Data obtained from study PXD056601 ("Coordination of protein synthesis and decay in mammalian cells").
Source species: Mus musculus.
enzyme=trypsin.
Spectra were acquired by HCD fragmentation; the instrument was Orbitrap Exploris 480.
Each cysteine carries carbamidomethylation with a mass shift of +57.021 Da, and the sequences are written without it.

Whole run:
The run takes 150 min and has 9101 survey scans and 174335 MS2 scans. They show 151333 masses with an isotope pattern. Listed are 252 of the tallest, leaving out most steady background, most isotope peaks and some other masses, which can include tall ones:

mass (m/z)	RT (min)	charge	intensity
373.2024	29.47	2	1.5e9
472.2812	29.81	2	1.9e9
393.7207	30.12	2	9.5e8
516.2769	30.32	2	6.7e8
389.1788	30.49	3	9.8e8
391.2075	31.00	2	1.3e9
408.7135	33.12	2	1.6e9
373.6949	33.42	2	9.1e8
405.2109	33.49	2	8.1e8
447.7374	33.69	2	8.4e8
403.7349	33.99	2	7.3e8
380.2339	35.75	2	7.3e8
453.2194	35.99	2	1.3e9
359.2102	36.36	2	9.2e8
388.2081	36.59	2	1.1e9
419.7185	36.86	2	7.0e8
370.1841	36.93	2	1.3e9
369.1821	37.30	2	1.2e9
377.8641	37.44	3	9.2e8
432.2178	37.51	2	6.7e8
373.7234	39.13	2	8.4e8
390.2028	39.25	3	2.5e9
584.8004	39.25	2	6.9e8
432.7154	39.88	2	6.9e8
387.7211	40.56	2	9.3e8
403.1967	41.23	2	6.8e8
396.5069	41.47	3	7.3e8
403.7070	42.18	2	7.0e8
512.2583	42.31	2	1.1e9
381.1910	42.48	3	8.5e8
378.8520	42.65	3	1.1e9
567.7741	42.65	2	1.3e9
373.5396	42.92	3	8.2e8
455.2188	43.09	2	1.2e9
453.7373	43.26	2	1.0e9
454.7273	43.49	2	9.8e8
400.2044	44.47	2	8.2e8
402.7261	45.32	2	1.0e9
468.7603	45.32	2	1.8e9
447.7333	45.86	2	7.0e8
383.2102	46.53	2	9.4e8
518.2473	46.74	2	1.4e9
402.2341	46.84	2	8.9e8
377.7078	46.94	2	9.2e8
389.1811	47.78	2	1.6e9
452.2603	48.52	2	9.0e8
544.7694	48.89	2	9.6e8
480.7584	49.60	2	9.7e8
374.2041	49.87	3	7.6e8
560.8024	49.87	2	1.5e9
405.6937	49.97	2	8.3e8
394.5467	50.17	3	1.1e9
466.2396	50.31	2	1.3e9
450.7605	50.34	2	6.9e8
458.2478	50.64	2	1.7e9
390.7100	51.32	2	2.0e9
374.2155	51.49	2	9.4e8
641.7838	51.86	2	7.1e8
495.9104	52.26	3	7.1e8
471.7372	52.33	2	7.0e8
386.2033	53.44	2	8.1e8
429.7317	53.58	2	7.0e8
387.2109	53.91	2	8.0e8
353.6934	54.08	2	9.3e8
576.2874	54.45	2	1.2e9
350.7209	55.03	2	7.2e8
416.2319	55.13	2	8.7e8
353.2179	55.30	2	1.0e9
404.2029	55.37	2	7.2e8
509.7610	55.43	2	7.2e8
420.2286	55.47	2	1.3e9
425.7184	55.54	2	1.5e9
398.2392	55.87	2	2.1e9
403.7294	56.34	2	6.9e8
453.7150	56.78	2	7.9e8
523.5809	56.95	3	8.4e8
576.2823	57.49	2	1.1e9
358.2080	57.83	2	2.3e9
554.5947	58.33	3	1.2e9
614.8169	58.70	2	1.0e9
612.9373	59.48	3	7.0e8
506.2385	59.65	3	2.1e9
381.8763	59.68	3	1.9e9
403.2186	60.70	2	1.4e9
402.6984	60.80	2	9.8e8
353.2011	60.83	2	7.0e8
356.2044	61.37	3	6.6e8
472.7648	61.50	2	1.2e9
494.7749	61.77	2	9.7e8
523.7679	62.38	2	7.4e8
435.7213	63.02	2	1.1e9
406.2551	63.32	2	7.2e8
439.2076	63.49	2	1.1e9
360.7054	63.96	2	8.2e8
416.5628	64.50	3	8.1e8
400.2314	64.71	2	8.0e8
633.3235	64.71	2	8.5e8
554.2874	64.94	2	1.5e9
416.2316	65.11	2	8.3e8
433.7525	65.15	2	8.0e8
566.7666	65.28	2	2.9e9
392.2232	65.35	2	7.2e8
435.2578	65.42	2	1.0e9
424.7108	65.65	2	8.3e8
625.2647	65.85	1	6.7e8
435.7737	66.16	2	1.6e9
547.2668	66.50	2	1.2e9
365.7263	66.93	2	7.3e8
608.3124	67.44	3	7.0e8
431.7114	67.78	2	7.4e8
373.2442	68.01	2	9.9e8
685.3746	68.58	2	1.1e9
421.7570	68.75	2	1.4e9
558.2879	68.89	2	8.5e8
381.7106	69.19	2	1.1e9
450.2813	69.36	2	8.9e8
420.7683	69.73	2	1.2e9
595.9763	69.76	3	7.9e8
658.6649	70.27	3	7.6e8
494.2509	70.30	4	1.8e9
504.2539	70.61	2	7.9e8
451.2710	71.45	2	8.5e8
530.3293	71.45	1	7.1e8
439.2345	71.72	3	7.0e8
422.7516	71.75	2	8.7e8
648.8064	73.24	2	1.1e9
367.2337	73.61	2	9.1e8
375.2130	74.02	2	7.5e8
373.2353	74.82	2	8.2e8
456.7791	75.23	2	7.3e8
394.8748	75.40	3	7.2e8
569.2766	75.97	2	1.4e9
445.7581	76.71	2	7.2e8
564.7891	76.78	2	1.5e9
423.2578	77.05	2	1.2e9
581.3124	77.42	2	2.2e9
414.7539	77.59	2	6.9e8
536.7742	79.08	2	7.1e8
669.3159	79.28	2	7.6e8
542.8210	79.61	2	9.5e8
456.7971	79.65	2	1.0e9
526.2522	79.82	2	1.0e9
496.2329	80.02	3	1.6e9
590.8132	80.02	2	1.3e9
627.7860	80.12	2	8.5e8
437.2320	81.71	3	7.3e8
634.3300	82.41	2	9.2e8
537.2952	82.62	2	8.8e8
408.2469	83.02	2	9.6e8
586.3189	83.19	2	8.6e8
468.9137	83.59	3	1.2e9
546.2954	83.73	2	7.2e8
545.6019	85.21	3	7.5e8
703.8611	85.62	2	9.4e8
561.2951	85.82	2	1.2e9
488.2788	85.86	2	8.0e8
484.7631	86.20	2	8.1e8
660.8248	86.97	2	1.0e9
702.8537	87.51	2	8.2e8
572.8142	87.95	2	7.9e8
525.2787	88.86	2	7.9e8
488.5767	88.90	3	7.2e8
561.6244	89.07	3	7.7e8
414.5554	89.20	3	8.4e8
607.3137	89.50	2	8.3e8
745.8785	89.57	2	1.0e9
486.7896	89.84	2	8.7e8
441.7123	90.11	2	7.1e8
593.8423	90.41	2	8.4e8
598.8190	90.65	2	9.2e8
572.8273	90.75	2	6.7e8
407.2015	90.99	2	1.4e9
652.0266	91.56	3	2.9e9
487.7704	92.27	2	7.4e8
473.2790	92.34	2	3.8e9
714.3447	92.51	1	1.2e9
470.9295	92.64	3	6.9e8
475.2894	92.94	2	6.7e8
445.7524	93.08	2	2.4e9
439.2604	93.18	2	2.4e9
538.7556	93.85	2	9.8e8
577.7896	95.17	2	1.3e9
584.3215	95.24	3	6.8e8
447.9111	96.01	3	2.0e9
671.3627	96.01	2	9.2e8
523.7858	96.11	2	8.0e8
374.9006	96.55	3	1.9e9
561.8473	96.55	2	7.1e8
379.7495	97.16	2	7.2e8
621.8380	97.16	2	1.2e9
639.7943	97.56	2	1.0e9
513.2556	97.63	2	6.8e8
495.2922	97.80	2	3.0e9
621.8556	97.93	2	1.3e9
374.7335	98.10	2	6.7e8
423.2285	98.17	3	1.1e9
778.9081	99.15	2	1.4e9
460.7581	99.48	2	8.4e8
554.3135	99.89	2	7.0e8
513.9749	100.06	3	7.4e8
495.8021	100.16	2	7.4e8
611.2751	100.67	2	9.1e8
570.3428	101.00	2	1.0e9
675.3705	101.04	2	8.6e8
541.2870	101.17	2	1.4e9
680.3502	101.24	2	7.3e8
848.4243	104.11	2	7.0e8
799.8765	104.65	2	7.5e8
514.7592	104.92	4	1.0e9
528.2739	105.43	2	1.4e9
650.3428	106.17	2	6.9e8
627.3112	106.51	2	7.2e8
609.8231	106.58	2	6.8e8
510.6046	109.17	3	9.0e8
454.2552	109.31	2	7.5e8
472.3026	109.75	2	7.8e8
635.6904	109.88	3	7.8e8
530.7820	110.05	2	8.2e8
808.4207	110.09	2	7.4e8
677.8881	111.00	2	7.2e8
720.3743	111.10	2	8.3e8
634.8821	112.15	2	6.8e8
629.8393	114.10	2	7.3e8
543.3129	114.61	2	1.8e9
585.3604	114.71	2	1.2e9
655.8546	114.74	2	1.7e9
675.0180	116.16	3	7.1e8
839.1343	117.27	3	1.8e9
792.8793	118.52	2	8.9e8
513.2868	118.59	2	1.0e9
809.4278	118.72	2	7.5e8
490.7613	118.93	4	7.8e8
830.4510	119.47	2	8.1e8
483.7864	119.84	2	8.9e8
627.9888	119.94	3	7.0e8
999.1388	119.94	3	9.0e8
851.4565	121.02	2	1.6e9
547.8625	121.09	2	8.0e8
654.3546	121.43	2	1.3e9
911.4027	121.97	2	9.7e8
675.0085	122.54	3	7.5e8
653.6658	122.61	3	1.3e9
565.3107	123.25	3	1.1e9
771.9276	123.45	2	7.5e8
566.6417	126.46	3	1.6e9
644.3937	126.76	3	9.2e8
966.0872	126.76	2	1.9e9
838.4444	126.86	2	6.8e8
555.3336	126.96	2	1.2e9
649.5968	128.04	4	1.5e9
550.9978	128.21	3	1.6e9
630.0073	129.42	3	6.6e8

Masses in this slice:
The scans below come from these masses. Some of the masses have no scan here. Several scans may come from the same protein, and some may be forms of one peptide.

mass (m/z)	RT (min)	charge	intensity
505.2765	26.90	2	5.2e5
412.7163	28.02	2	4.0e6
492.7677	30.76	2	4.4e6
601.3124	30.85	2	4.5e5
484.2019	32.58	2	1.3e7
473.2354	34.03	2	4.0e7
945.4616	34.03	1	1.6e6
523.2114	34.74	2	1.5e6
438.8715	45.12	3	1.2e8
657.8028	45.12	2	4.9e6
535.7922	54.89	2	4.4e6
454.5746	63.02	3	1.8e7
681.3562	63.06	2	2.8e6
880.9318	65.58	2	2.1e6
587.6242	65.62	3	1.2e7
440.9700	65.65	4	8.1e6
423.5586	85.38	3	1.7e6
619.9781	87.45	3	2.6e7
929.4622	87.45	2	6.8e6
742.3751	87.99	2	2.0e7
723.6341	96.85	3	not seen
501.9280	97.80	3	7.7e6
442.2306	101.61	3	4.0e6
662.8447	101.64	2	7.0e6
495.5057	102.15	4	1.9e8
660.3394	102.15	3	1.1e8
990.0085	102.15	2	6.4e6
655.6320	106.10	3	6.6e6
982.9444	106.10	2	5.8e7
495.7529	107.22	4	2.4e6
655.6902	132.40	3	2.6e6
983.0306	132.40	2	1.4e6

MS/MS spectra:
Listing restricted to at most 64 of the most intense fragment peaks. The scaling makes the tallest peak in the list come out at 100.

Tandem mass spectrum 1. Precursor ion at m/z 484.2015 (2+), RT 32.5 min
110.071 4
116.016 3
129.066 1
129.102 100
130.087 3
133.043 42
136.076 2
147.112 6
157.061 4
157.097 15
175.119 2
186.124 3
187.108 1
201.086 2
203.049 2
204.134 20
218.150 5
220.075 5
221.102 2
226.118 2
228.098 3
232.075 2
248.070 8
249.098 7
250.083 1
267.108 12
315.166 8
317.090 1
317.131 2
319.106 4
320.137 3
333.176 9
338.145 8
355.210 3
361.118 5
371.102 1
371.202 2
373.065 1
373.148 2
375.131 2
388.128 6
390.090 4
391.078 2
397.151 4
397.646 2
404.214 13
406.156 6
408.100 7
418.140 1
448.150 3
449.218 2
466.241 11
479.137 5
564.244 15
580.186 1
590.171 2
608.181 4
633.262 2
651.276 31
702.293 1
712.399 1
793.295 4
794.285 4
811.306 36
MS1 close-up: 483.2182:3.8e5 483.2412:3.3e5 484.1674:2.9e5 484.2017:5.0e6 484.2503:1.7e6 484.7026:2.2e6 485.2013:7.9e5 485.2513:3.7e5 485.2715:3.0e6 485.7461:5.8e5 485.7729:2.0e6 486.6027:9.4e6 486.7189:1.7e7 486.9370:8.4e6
Matched peaks: 129.102 (a2), 130.087 (y1-NH3), 133.043 (Imm-C(cam)), 147.112 (y1), 157.097 (b2), 186.124 (y2-H2O), 187.108 (y2-NH3), 201.086 (int(AE)), 204.134 (y2), 220.075 (int(CS-CO)), 232.075 (int(CA)), 248.070 (int(CS)), 315.166 (y3-H2O), 317.131 (b3), 319.106 (int(SCA)), 333.176 (y3), 361.118 (int(CAE)), 390.090 (int(CSC-H2O)), 397.151 (y7-H2O^2), 397.646 (y7-NH3^2), 404.214 (y4), 406.156 (y7^2), 408.100 (int(CSC)), 418.140 (int(CAEG)), 448.150 (int(SCAE)), 479.137 (int(CSCA)), 564.244 (y5), 633.262 (y6-H2O), 651.276 (y6), 793.295 (y7-H2O), 794.285 (y7-NH3), 811.306 (y7)
What it could be:
1. GVCSCAEGK | near certain

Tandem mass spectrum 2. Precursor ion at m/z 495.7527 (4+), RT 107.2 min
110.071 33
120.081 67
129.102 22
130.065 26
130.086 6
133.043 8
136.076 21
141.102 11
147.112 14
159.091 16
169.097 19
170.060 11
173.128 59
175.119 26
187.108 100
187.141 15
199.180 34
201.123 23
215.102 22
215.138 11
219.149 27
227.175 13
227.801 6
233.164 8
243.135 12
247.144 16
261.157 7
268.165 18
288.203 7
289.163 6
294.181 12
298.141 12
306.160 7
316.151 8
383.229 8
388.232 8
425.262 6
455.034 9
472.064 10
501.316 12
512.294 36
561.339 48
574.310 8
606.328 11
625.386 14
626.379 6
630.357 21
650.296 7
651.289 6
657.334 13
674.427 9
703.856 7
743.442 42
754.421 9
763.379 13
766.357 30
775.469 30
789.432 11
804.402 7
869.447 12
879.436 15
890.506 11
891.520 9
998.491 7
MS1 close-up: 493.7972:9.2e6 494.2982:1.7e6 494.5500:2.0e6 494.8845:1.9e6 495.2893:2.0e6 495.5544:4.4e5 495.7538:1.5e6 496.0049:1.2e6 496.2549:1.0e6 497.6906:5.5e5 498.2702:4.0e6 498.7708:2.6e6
Matched peaks: 110.071 (Imm-H), 173.128 (a2), 175.119 (y1), 201.123 (b2), 288.203 (y2), 425.262 (y3), 512.294 (y4), 703.856 (y12^2), 754.421 (y6), 869.447 (y7), 998.491 (y8)
What it could be:
1. ISIEMHGTLEDQ[Deamidated]LSHLR | near certain

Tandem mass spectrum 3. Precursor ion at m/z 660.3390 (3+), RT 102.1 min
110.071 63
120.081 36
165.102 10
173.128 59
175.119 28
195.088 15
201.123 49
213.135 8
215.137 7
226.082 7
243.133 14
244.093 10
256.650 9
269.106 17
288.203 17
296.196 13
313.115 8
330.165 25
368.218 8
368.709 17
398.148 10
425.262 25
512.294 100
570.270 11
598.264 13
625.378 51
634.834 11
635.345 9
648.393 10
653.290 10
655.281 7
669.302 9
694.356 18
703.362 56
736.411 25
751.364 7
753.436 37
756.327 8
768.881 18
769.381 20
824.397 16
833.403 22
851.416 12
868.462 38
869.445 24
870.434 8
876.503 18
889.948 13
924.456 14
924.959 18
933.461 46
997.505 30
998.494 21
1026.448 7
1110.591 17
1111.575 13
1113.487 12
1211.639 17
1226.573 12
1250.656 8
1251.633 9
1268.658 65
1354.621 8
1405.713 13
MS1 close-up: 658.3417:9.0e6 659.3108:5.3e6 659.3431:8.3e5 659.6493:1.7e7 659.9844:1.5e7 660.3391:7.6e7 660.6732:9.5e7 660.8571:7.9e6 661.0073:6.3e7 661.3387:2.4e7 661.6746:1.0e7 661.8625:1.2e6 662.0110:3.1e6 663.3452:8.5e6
Against scan 2, the neutral mass is about 0.99 Da lighter. Recurring here: scan 2's b2, y1, y2, y3 and y4. Moved by the same mass, divided by the ion's charge: scan 2's y6 to 753.436, y7 to 868.462, y8 to 997.505, y12^2 to 703.362.
Matched peaks: 110.071 (Imm-H), 173.128 (a2), 175.119 (y1), 195.088 (int(HG)), 201.123 (b2), 213.135 (y3^2), 215.137 (int(TL)), 243.133 (int(IE)), 244.093 (int(DQ)), 256.650 (y4^2), 269.106 (int(MH)), 288.203 (y2), 296.196 (b3-H2O), 330.165 (int(SIE)), 368.218 (y6-H2O^2), 368.709 (y6-NH3^2), 398.148 (int(EMH)), 425.262 (y3), 512.294 (y4), 625.378 (y5), 634.834 (y11^2), 669.302 (b12-NH3^2), 694.356 (y12-H2O^2), 703.362 (y12^2), 736.411 (y6-NH3), 753.436 (y6), 768.881 (y13^2), 769.381 (y13^2 M+1), 824.397 (y14-H2O^2), 833.403 (y14^2), 868.462 (y7), 889.948 (y15^2), 924.456 (y16-H2O^2), 924.959 (y16-H2O^2 M+1), 933.461 (y16^2), 997.505 (y8), 1110.591 (y9), 1211.639 (y10), 1226.573 (b11), 1250.656 (y11-H2O), 1251.633 (y11-NH3), 1268.658 (y11), 1354.621 (b12), 1405.713 (y12)
What it could be:
1. ISIEMHGTLEDQLSHLR | near certain

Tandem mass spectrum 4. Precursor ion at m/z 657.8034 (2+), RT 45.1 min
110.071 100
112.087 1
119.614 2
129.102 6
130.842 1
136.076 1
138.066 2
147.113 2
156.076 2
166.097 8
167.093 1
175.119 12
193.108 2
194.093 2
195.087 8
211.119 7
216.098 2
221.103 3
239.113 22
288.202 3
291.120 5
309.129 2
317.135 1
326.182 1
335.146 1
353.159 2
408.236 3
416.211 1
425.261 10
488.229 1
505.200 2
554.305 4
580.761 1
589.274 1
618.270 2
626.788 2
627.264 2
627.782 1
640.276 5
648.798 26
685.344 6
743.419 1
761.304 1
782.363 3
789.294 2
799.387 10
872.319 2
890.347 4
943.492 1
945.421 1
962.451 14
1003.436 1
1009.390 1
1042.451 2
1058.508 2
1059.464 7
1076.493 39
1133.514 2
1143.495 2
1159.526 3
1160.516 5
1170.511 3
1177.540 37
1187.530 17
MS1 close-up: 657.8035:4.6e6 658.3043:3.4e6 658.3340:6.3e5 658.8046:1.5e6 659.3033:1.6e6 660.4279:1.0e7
Matched peaks: 110.071 (Imm-H), 112.087 (Imm-R-NH3), 136.076 (Imm-Y), 175.119 (y1), 211.119 (a2), 216.098 (int(TN)), 221.103 (b2-H2O), 239.113 (b2), 288.202 (y2), 335.146 (b3-H2O), 353.159 (b3), 408.236 (y3-NH3), 425.261 (y3), 505.200 (b8-H2O^2), 554.305 (y4), 580.761 (y9-NH3^2), 589.274 (y9^2), 648.798 (parent-H2O^2), 685.344 (y5), 761.304 (b6), 782.363 (y6-NH3), 799.387 (y6), 890.347 (b7), 945.421 (y7-NH3), 962.451 (y7), 1009.390 (b8-H2O), 1059.464 (y8-NH3), 1076.493 (y8), 1159.526 (y9-H2O), 1160.516 (y9-NH3), 1177.540 (y9)
What it could be:
1. HTNYNMEHIR | near certain

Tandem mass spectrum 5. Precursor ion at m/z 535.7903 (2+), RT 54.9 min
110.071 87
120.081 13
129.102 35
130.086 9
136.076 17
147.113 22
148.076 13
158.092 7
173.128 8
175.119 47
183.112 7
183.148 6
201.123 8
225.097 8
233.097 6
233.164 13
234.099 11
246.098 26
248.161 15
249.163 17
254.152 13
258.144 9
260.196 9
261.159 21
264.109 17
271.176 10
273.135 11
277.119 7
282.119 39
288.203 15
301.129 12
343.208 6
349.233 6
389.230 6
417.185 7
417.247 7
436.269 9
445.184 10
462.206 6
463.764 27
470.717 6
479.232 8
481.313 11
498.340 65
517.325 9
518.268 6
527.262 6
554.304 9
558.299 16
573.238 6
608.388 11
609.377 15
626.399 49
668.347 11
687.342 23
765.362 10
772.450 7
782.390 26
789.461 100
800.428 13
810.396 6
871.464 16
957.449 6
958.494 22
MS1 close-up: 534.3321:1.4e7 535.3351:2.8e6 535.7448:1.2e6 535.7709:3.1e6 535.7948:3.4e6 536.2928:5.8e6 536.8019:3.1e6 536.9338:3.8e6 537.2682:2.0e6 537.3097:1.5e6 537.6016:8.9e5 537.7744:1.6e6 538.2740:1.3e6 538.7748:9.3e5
Matched peaks: 110.071 (Imm-H), 136.076 (Imm-Y), 158.092 (y1-NH3), 175.119 (y1), 225.097 (int(SH)), 264.109 (b3-H2O), 271.176 (y2-NH3), 273.135 (int(HY-CO)), 282.119 (b3), 288.203 (y2), 301.129 (int(HY)), 417.185 (a4), 445.184 (b4), 463.764 (y7^2), 481.313 (y4-NH3), 498.340 (y4), 573.238 (b5), 609.377 (y5-NH3), 626.399 (y5), 765.362 (b7-H2O), 789.461 (y6)
What it could be:
1. GSHYQPILR | near certain

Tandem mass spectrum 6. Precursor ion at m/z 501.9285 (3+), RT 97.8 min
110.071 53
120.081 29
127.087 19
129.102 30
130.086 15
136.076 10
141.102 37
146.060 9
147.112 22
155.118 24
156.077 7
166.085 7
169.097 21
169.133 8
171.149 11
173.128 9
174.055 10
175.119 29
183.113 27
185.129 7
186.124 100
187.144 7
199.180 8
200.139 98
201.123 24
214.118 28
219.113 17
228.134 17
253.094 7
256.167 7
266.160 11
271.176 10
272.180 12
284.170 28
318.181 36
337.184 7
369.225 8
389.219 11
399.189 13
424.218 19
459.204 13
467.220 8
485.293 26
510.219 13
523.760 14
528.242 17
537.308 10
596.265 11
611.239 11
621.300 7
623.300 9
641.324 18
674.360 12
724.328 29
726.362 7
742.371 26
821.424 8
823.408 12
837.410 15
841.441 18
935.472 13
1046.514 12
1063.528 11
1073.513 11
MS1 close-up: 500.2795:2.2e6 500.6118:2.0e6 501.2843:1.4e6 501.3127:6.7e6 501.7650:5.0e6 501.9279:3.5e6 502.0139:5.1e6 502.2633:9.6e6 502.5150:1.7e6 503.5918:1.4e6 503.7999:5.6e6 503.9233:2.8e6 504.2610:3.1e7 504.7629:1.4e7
Matched peaks: 110.071 (Imm-H), 120.081 (Imm-F), 129.102 (y1-H2O), 130.086 (y1-NH3), 147.112 (y1), 169.097 (y2^2), 186.124 (a2), 214.118 (b2), 337.184 (y2), 424.218 (y3), 523.760 (y8-NH3^2), 674.360 (y5), 821.424 (y6), 935.472 (y7), 1063.528 (y8)
What it could be:
1. NVNIQNFHISW[Trp->Kynurenin]K | very likely

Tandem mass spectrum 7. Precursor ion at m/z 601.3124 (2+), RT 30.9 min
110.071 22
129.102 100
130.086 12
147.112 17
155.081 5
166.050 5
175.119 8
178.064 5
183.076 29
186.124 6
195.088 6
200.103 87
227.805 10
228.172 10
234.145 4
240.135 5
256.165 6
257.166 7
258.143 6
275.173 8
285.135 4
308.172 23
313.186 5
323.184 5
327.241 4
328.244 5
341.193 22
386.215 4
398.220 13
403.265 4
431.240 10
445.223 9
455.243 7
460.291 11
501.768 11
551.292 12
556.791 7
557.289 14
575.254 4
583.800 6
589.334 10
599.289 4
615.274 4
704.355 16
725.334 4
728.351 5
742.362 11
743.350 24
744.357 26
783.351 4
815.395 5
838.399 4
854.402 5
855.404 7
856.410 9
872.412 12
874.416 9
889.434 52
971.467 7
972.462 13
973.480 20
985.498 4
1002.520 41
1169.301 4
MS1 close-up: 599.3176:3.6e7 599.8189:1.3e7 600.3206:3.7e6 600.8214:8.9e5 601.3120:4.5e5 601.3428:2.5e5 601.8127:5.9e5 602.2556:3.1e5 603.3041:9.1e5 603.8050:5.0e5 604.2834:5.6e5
Matched peaks: 129.102 (y1-H2O), 130.086 (y1-NH3), 147.112 (y1), 183.076 (b2-NH3), 186.124 (int(GK)), 200.103 (b2), 258.143 (y2-NH3), 275.173 (y2), 313.186 (b3), 403.265 (y3), 445.223 (y8^2), 460.291 (y4), 501.768 (y9^2), 556.791 (y10-H2O^2), 557.289 (y10-NH3^2), 589.334 (y5), 704.355 (y6), 815.395 (y7-NH3), 872.412 (y8-NH3), 889.434 (y8), 985.498 (y9-NH3), 1002.520 (y9)
What it could be:
1. AQLGQDEGKQK | near certain

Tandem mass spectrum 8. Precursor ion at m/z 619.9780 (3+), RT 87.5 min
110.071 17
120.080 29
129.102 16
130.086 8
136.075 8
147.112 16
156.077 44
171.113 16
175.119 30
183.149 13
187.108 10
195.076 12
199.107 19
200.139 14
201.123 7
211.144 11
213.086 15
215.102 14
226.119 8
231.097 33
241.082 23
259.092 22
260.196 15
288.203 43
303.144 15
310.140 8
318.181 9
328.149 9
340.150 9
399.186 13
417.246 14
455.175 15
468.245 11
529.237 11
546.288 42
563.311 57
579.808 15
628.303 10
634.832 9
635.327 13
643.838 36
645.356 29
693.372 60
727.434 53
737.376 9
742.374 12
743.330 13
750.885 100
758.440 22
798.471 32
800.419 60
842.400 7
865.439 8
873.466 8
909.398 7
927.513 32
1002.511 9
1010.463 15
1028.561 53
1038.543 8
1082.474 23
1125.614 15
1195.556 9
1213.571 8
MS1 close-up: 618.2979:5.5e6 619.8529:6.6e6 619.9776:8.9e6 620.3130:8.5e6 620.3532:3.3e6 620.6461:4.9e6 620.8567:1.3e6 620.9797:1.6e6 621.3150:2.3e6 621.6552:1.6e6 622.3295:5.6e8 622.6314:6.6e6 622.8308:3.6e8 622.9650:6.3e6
Matched peaks: 175.119 (y1), 187.108 (int(VD-CO)), 215.102 (int(VD)), 231.097 (a2), 241.082 (b2-H2O), 259.092 (b2), 288.203 (y2), 340.150 (b3-H2O), 417.246 (y3), 455.175 (b4-H2O), 529.237 (int(QRED)), 546.288 (y4), 579.808 (y9^2), 634.832 (y10-H2O^2), 635.327 (y10-NH3^2), 643.838 (y10^2), 645.356 (y5), 693.372 (y11^2), 742.374 (y12-NH3^2), 750.885 (y12^2), 758.440 (y6), 800.419 (y13^2), 842.400 (b14^2), 873.466 (y7), 1002.511 (y8), 1082.474 (b9-H2O), 1195.556 (b10-H2O), 1213.571 (b10)
What it could be:
1. EEVDVQREDLVEEIR | near certain

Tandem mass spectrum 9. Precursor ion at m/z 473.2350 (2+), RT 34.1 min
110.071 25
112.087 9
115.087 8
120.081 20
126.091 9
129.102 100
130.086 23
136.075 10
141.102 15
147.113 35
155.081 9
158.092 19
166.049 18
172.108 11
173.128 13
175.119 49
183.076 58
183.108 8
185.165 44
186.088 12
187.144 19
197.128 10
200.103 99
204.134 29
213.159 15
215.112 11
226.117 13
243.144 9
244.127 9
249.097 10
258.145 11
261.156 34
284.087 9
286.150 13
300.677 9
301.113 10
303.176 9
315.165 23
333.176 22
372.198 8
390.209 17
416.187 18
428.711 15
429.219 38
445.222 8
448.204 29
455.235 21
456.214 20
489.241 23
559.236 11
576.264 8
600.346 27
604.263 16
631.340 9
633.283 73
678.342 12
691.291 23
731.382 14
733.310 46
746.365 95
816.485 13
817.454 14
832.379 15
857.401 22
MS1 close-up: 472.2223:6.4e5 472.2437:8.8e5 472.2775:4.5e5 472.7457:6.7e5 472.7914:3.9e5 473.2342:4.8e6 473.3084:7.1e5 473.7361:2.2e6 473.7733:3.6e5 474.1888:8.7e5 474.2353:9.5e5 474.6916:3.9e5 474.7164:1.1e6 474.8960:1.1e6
Against scan 7, the neutral mass is about 256.15 Da lighter. Shared peaks include that scan's b2 and y1. Moved by the same mass: that scan's y4 to 204.134 (y2 here), y5 to 333.176 (y3 here), y6 to 448.204 (y4 here), y8 to 633.283 (y6 here), y9 to 746.365 (y7 here).
Matched peaks: 129.102 (y1-H2O), 130.086 (y1-NH3), 147.113 (y1), 172.108 (a2), 183.076 (b2-NH3), 200.103 (b2), 204.134 (y2), 301.113 (int(GQD)), 315.165 (y3-H2O), 333.176 (y3), 428.711 (y8-H2O^2), 448.204 (y4), 559.236 (y5-NH3), 576.264 (y5), 633.283 (y6), 746.365 (y7), 857.401 (y8-NH3)
What it could be:
1. AQLGQDEGK | near certain

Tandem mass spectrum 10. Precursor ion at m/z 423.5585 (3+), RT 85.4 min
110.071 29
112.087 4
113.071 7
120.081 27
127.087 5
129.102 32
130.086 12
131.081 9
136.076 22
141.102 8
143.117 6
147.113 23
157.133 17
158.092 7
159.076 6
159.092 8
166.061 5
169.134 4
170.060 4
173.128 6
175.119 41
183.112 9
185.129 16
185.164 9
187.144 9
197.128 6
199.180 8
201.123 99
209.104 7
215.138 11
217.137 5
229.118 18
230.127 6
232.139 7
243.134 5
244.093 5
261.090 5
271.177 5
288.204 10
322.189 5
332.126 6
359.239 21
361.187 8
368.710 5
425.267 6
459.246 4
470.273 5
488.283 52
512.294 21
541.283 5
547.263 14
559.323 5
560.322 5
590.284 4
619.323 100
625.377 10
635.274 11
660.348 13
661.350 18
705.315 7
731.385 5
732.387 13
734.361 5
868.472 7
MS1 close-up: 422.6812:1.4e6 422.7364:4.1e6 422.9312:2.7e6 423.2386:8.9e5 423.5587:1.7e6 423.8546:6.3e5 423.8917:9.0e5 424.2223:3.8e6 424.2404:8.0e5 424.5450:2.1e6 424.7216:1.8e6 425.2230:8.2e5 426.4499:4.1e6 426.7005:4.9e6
Against scan 3, the neutral mass is about 710.34 Da lighter. The peaks in common include that scan's y1, y2, y3, y4, y5 and y7.
Matched peaks: 110.071 (Imm-H), 112.087 (Imm-R-NH3), 131.081 (a2), 158.092 (y1-NH3), 159.076 (b2), 175.119 (y1), 271.177 (y2-NH3), 288.204 (y2), 368.710 (y6-NH3^2), 425.267 (y3), 512.294 (y4), 625.377 (y5), 868.472 (y7)
What it could be:
1. GTLEDQLSHLR | near certain

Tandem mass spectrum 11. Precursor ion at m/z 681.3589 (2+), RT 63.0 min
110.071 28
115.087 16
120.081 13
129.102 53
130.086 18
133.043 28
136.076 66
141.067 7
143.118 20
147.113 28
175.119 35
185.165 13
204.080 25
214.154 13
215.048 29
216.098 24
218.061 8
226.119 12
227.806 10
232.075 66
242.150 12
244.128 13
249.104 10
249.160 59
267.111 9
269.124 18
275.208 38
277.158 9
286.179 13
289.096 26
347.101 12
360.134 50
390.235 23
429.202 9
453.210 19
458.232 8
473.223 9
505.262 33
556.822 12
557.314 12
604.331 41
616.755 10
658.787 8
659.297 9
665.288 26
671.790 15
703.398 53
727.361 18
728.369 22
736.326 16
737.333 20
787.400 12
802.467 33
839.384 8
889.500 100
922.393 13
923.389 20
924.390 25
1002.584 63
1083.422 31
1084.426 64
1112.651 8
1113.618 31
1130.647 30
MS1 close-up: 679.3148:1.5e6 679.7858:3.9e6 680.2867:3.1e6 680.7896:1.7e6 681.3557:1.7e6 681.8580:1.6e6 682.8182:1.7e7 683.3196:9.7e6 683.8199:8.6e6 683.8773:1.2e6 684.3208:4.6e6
Matched peaks: 129.102 (y1-H2O), 130.086 (y1-NH3), 133.043 (Imm-C(cam)), 147.113 (y1), 204.080 (a2), 214.154 (int(QL-CO)), 232.075 (b2), 242.150 (int(QL)), 244.128 (int(DK)), 275.208 (y2), 286.179 (int(SVV)), 289.096 (int(CQ)), 360.134 (b3), 390.235 (y3), 429.202 (int(VVDD)), 473.223 (b4), 505.262 (y4), 556.822 (y10-H2O^2), 557.314 (y10-NH3^2), 604.331 (y5), 703.398 (y6), 802.467 (y7), 889.500 (y8), 1002.584 (y9), 1113.618 (y10-NH3), 1130.647 (y10)
What it could be:
1. ACQLSVVVDDKK | near certain
Probable second peptide in the scan: YICGEAPDYDR/2 at m/z 679.79, with 175.119 (y1), 453.210 (y3), 665.288 (y5), 736.326 (y6), 922.393 (y8)

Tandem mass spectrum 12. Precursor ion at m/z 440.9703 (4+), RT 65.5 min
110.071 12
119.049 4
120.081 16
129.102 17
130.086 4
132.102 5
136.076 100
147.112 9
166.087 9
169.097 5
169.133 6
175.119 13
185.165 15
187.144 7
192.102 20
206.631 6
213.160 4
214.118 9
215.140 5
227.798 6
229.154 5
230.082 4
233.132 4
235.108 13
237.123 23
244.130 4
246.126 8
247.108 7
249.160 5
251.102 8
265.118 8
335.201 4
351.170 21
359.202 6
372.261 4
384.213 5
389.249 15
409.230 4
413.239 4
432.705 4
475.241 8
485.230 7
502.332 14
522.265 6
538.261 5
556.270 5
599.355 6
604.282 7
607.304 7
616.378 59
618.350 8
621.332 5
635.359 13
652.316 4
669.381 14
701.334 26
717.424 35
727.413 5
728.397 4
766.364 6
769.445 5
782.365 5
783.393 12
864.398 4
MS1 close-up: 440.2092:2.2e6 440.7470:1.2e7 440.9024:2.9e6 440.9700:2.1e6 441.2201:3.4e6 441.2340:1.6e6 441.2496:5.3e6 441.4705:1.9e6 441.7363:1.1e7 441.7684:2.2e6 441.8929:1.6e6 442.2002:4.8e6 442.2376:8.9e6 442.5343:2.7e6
Matched peaks: 110.071 (Imm-H), 136.076 (Imm-Y), 175.119 (y1), 244.130 (b2), 351.170 (y5^2), 432.705 (y6^2), 475.241 (y3), 604.282 (y4), 701.334 (y5), 766.364 (b7-H2O), 864.398 (y6)
What it could be:
1. KDPVNETLYPEHYR | very likely
Probable second peptide in the scan: YTNLTLR/2 at m/z 440.75, with 265.118 (b2), 389.249 (y3), 502.332 (y4), 616.378 (y5), 717.424 (y6)

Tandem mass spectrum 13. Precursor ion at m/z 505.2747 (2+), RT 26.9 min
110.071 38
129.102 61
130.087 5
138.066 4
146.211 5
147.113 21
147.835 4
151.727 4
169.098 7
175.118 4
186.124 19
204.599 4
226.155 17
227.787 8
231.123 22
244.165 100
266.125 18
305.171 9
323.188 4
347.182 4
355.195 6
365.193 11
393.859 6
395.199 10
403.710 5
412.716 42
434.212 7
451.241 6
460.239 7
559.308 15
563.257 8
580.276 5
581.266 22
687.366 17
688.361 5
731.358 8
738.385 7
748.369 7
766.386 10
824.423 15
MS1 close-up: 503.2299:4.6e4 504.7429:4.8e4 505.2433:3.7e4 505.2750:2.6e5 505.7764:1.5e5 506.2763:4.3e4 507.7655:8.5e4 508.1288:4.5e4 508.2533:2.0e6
Matched peaks: 110.071 (Imm-H), 129.102 (y1-H2O), 130.087 (y1-NH3), 147.113 (y1), 169.098 (b2-NH3), 186.124 (b2), 226.155 (y2-H2O), 244.165 (y2), 266.125 (int(HQ)), 305.171 (b3-H2O), 355.195 (y3-H2O), 365.193 (int(HQV)), 403.710 (y7-H2O^2), 412.716 (y7^2), 434.212 (b4-NH3), 451.241 (b4), 460.239 (y4), 559.308 (y5), 687.366 (y6), 738.385 (a7), 748.369 (b7-H2O), 766.386 (b7), 824.423 (y7)
What it could be:
1. GKHQVSEPK | near certain

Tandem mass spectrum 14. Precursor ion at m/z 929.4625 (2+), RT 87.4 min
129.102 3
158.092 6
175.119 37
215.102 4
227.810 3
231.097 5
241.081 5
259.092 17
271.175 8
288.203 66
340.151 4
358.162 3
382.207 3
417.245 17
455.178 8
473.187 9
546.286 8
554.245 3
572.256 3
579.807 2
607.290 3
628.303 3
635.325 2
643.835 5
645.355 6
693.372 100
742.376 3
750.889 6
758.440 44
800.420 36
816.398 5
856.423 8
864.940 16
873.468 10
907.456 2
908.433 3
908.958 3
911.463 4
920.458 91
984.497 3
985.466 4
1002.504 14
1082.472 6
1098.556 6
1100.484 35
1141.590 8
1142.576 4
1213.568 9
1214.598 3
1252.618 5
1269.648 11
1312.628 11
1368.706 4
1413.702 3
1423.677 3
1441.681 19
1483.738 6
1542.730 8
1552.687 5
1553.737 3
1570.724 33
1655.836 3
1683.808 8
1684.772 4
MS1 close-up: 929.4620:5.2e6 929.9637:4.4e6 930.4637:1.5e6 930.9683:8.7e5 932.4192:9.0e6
The same neutral mass as scan 8, in a different charge state and at about the same time. The peaks in common include that scan's y6, y7, y8, y9^2, y10^2, y11^2, y12^2 and y13^2.
Matched peaks: 158.092 (y1-NH3), 175.119 (y1), 215.102 (int(VD)), 231.097 (a2), 241.081 (b2-H2O), 259.092 (b2), 271.175 (y2-NH3), 288.203 (y2), 340.151 (b3-H2O), 358.162 (b3), 417.245 (y3), 455.178 (b4-H2O), 473.187 (b4), 546.286 (y4), 554.245 (b5-H2O), 572.256 (b5), 579.807 (y9^2), 607.290 (b10^2), 635.325 (y10-NH3^2), 643.835 (y10^2), 645.355 (y5), 693.372 (y11^2), 742.376 (y12-NH3^2), 750.889 (y12^2), 758.440 (y6), 800.420 (y13^2), 856.423 (b7), 864.940 (y14^2), 873.468 (y7), 920.458 (parent-H2O^2), 984.497 (y8-H2O), 985.466 (b8), 1002.504 (y8), 1082.472 (b9-H2O), 1100.484 (b9), 1141.590 (y9-NH3), 1213.568 (b10), 1269.648 (y10-NH3), 1312.628 (b11), 1368.706 (y11-NH3), 1423.677 (b12-H2O), 1441.681 (b12), 1483.738 (y12-NH3), 1542.730 (a13), 1570.724 (b13), 1683.808 (b14)
What it could be:
1. EEVDVQREDLVEEIR | near certain

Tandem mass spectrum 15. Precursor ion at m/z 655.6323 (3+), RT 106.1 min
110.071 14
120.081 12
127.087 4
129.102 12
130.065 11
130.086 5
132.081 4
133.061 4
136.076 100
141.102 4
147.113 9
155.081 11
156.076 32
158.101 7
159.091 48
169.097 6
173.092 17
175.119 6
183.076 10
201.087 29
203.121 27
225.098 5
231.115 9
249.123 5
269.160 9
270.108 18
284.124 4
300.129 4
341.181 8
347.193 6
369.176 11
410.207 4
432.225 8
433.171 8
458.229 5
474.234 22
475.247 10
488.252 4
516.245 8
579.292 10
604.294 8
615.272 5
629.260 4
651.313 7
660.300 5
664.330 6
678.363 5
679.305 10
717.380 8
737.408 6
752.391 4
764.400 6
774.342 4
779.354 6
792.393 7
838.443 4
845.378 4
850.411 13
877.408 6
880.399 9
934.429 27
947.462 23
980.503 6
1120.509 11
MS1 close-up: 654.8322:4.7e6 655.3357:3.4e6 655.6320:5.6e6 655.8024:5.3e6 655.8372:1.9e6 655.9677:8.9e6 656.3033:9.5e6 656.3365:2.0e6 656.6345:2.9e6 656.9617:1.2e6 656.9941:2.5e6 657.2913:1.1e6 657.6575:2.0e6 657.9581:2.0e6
Matched peaks: 129.102 (y1-H2O), 130.086 (y1-NH3), 147.113 (y1), 159.091 (Imm-W), 203.121 (a2), 231.115 (b2), 300.129 (int(NNA)), 347.193 (y3), 433.171 (b4), 458.229 (y4-NH3), 475.247 (y4), 604.294 (y5), 660.300 (b6), 717.380 (y6), 774.342 (b7), 845.378 (b8), 877.408 (y7), 934.429 (y8), 1120.509 (y9)
What it could be:
1. MVSDINNAWGCLEQAEK | near certain

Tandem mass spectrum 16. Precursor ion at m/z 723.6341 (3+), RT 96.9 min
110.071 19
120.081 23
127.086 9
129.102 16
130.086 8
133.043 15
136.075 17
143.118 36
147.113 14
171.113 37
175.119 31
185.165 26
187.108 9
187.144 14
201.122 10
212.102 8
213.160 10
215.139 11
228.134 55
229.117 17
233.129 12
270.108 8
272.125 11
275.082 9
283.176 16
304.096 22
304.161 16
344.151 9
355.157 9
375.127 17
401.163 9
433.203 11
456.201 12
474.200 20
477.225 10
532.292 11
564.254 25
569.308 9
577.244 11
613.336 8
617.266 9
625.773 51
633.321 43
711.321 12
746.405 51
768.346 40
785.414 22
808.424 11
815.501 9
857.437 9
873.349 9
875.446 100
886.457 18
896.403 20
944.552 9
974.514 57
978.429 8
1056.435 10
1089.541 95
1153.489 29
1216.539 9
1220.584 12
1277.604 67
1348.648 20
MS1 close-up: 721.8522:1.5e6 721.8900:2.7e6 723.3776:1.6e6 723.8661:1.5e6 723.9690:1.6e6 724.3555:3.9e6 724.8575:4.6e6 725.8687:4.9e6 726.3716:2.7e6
Matched peaks: 120.081 (Imm-F), 133.043 (Imm-C(cam)), 175.119 (y1), 212.102 (int(GGP)), 272.125 (b3), 275.082 (int(CGG)), 401.163 (b4), 477.225 (y4), 564.254 (y5), 577.244 (y10^2), 617.266 (y11-NH3^2), 625.773 (y11^2), 711.321 (y6), 768.346 (y7), 896.403 (y8), 1056.435 (y9), 1153.489 (y10)
What it could be:
1. GDVEMLCGGPPCQGFSGMNR | near certain
Probable second peptide in the scan: VAGMDVELTVEER/2 at m/z 724.35, with 171.113 (b2), 228.134 (b3), 304.161 (y2), 433.203 (y3), 474.200 (b5), 633.321 (y5), 746.405 (y6), 875.446 (y7), 974.514 (y8), 1089.541 (y9), 1220.584 (y10), 1277.604 (y11), 1348.648 (y12)

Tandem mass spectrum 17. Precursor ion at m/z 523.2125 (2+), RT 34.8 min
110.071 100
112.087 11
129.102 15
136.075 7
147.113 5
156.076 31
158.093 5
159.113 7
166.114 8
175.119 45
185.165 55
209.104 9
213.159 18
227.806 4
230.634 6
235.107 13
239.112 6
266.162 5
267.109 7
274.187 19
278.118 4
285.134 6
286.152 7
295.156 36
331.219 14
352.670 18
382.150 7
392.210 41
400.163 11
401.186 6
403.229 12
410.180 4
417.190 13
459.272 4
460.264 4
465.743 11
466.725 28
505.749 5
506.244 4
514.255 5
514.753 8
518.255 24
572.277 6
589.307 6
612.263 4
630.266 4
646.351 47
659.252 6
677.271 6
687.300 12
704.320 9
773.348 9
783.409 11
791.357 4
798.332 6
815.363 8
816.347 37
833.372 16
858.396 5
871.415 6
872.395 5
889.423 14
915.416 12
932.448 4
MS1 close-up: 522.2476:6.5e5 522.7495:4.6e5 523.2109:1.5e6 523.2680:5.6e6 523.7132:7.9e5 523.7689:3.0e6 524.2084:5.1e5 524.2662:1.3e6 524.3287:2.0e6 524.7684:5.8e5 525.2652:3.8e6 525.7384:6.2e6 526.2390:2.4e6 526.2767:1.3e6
Matched peaks: no assignments
What it could be: no confident match

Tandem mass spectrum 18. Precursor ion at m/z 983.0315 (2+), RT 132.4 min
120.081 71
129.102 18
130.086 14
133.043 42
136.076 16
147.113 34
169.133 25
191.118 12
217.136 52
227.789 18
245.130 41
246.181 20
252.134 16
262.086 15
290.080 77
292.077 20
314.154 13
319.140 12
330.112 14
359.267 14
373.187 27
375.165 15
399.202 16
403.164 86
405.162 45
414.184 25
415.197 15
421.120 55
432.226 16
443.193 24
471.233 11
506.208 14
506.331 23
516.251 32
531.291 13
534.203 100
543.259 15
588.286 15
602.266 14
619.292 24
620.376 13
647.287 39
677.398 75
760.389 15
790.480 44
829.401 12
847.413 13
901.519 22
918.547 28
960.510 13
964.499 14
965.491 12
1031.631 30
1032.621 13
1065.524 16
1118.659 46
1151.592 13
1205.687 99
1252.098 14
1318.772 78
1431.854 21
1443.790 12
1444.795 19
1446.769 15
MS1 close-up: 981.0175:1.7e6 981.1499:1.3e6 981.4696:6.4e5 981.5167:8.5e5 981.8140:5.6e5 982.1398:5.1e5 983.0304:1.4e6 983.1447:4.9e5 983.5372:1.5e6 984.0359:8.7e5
Matched peaks: 120.081 (Imm-F), 129.102 (y1-H2O), 130.086 (y1-NH3), 133.043 (Imm-C(cam)), 147.113 (y1), 217.136 (a2), 245.130 (b2), 246.181 (y2), 262.086 (int(CE-CO)), 290.080 (int(CE)), 292.077 (int(MC)), 319.140 (int(GNF)), 359.267 (y3), 403.164 (int(CEI)), 405.162 (b3), 421.120 (int(MCE)), 432.226 (int(IGNF)), 506.208 (a4), 506.331 (y4), 516.251 (int(CEIL)), 534.203 (b4), 619.292 (a5), 620.376 (y5), 647.287 (b5), 677.398 (y6), 790.480 (y7), 829.401 (b7-H2O), 847.413 (b7), 901.519 (y8-NH3), 918.547 (y8), 1031.631 (y9), 1118.659 (y10), 1205.687 (y11), 1318.772 (y12), 1431.854 (y13)
What it could be:
1. IMCEILSSLQIGNFLVK | near certain

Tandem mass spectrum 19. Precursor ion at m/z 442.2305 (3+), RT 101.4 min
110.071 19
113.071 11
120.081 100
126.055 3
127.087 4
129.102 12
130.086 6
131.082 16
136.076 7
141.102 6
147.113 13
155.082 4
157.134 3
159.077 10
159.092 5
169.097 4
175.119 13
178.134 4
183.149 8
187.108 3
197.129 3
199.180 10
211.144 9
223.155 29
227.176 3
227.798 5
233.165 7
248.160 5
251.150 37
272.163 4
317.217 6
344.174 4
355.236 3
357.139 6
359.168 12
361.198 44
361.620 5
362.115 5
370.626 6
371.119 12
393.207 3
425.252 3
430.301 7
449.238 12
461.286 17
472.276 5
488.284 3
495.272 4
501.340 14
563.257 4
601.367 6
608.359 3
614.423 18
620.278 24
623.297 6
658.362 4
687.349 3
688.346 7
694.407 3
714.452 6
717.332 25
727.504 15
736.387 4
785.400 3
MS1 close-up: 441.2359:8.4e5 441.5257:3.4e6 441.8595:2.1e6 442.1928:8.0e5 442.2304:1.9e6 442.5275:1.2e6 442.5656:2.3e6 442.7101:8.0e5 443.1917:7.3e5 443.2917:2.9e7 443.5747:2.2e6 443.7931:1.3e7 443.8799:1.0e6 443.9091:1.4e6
Matched peaks: 110.071 (Imm-H), 120.081 (Imm-F), 127.087 (int(PG-CO)), 155.082 (int(PG)), 159.092 (Imm-W), 175.119 (y1), 183.149 (int(IP-CO)), 211.144 (int(IP)), 223.155 (a2), 251.150 (b2), 344.174 (y2-NH3), 357.139 (int(PGSD)), 359.168 (y6^2), 361.198 (y2), 461.286 (b4), 563.257 (y4), 608.359 (b5), 620.278 (y5), 717.332 (y6)
What it could be:
1. HIPLFPGSDWR | near certain

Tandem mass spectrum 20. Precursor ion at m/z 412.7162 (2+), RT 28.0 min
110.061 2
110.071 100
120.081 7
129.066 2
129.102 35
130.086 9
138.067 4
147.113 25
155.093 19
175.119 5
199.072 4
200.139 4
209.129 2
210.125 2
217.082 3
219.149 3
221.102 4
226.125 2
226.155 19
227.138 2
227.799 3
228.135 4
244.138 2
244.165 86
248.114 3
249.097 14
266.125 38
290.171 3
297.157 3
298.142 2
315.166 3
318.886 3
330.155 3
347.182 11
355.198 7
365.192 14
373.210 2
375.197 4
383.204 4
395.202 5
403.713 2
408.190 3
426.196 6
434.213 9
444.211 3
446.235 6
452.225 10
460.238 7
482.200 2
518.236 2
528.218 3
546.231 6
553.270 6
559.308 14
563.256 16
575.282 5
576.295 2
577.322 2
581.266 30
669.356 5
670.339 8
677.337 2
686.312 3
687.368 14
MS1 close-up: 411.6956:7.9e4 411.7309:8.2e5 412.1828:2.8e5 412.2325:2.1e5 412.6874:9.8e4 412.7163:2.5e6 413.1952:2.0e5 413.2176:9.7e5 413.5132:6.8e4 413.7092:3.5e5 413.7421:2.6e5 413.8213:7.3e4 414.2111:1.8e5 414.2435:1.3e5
Relative to scan 13, this peptide measures about 185.12 Da lighter. Recurring here: that scan's y1, y2, y4, y5 and y6. Moved by the same mass: scan 13's b4 to 266.125 (b2 here), b7 to 581.266 (b5 here).
Matched peaks: 110.071 (Imm-H), 129.102 (y1-H2O), 130.086 (y1-NH3), 147.113 (y1), 199.072 (int(SE-H2O)), 200.139 (int(QV-CO)), 217.082 (int(SE)), 226.155 (y2-H2O), 227.138 (y2-NH3), 228.135 (int(QV)), 244.165 (y2), 248.114 (b2-H2O), 249.097 (b2-NH3), 266.125 (b2), 297.157 (int(QVS-H2O)), 315.166 (int(QVS)), 347.182 (b3-H2O), 355.198 (y3-H2O), 365.192 (b3), 373.210 (y3), 403.713 (parent-H2O^2), 434.213 (b4-H2O), 444.211 (int(QVSE)), 452.225 (b4), 460.238 (y4), 553.270 (a5), 559.308 (y5), 563.256 (b5-H2O), 581.266 (b5), 669.356 (y6-H2O), 670.339 (y6-NH3), 687.368 (y6)
What it could be:
1. HQVSEPK | near certain

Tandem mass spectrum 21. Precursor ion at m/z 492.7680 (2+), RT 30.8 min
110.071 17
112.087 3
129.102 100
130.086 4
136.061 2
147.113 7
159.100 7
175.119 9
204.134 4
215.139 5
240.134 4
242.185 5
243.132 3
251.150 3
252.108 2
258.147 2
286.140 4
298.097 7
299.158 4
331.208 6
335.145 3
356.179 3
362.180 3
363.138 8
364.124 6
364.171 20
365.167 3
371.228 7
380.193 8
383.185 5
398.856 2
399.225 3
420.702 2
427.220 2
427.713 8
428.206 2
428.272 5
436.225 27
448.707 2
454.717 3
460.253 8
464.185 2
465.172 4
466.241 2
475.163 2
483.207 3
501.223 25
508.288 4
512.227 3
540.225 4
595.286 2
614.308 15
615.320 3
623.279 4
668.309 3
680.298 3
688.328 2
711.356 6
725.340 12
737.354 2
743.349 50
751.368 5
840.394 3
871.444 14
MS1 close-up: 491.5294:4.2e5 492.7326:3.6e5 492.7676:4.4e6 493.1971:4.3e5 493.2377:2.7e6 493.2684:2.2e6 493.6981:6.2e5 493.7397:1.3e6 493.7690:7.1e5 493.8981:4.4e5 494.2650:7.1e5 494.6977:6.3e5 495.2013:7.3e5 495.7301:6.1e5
Matched peaks: 110.071 (Imm-H), 129.102 (y1-H2O), 130.086 (y1-NH3), 147.113 (y1), 204.134 (y2), 215.139 (int(EI-CO)), 240.134 (int(KE-H2O)), 242.185 (b2), 243.132 (int(EI)), 251.150 (int(IH)), 258.147 (int(KE)), 298.097 (int(HC)), 362.180 (int(EIH-H2O)), 371.228 (b3), 380.193 (int(EIH)), 427.220 (y7-H2O^2), 427.713 (y7-NH3^2), 436.225 (y7^2), 501.223 (y4), 508.288 (int(KEIH)), 540.225 (int(EIHC)), 614.308 (y5), 725.340 (y6-H2O), 743.349 (y6), 871.444 (y7)
What it could be:
1. IKEIHCGK | near certain

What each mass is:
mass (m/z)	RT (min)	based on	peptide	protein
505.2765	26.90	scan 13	GKHQVSEPK	Dnmt1
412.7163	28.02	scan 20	HQVSEPK	Dnmt1
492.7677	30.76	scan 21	IKEIHCGK	Dnmt1
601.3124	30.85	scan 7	AQLGQDEGKQK	Hars1
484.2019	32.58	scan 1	GVCSCAEGK	Dnmt1
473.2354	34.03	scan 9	AQLGQDEGK	Hars1
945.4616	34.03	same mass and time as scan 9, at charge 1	AQLGQDEGK	Hars1
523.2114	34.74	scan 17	unknown	-
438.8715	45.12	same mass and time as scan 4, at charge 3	HTNYNMEHIR	Actn1
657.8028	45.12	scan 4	HTNYNMEHIR	Actn1
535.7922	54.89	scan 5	GSHYQPILR	Dnmt1
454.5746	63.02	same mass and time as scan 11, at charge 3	ACQLSVVVDDKK	Dnmt1
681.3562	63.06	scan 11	ACQLSVVVDDKK	Dnmt1
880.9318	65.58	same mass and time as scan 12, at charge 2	KDPVNETLYPEHYR	Dnmt1
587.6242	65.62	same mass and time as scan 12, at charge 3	KDPVNETLYPEHYR	Dnmt1
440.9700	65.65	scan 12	KDPVNETLYPEHYR	Dnmt1
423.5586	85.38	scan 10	GTLEDQLSHLR	Actn1
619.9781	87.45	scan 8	EEVDVQREDLVEEIR	a variant or close relative of Hars1
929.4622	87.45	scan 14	EEVDVQREDLVEEIR	a variant or close relative of Hars1
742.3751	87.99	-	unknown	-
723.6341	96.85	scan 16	GDVEMLCGGPPCQGFSGMNR	Dnmt1
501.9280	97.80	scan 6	NVNIQNFHISW[Trp->Kynurenin]K	Actn1
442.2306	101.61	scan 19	HIPLFPGSDWR	Dnmt1
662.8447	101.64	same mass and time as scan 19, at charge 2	HIPLFPGSDWR	Dnmt1
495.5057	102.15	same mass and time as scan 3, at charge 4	ISIEMHGTLEDQLSHLR	Actn1
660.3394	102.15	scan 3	ISIEMHGTLEDQLSHLR	Actn1
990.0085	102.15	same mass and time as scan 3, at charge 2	ISIEMHGTLEDQLSHLR	Actn1
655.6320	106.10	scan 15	MVSDINNAWGCLEQAEK	Actn1
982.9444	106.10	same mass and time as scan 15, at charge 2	MVSDINNAWGCLEQAEK	Actn1
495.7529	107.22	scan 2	ISIEMHGTLEDQ[Deamidated]LSHLR	Actn1
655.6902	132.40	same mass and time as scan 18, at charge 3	IMCEILSSLQIGNFLVK	Hars1
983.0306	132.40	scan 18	IMCEILSSLQIGNFLVK	Hars1

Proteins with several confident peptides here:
- Scans 1, 5, 11, 12, 13, 16, 19, 20 and 21: 9 peptides of DNA (cytosine-5)-methyltransferase 1 (Dnmt1, P13864). These scans cover residues 965-978, 1000-1007, 1123-1131, 1218-1237, 1341-1352, 1405-1413, 1430-1440 and 1477-1485 of its 1620 residues.
- Scans 2, 3, 4, 6, 10 and 15: 5 peptides of Alpha-actinin-1 (Actn1, Q7TPR4). These scans cover residues 163-174, 360-376, 656-672 and 705-714 of its 892 residues.
- Scans 7, 8, 9, 14 and 18: 4 peptides of Histidine--tRNA ligase, cytoplasmic (Hars1, Q61035) or of its close relatives.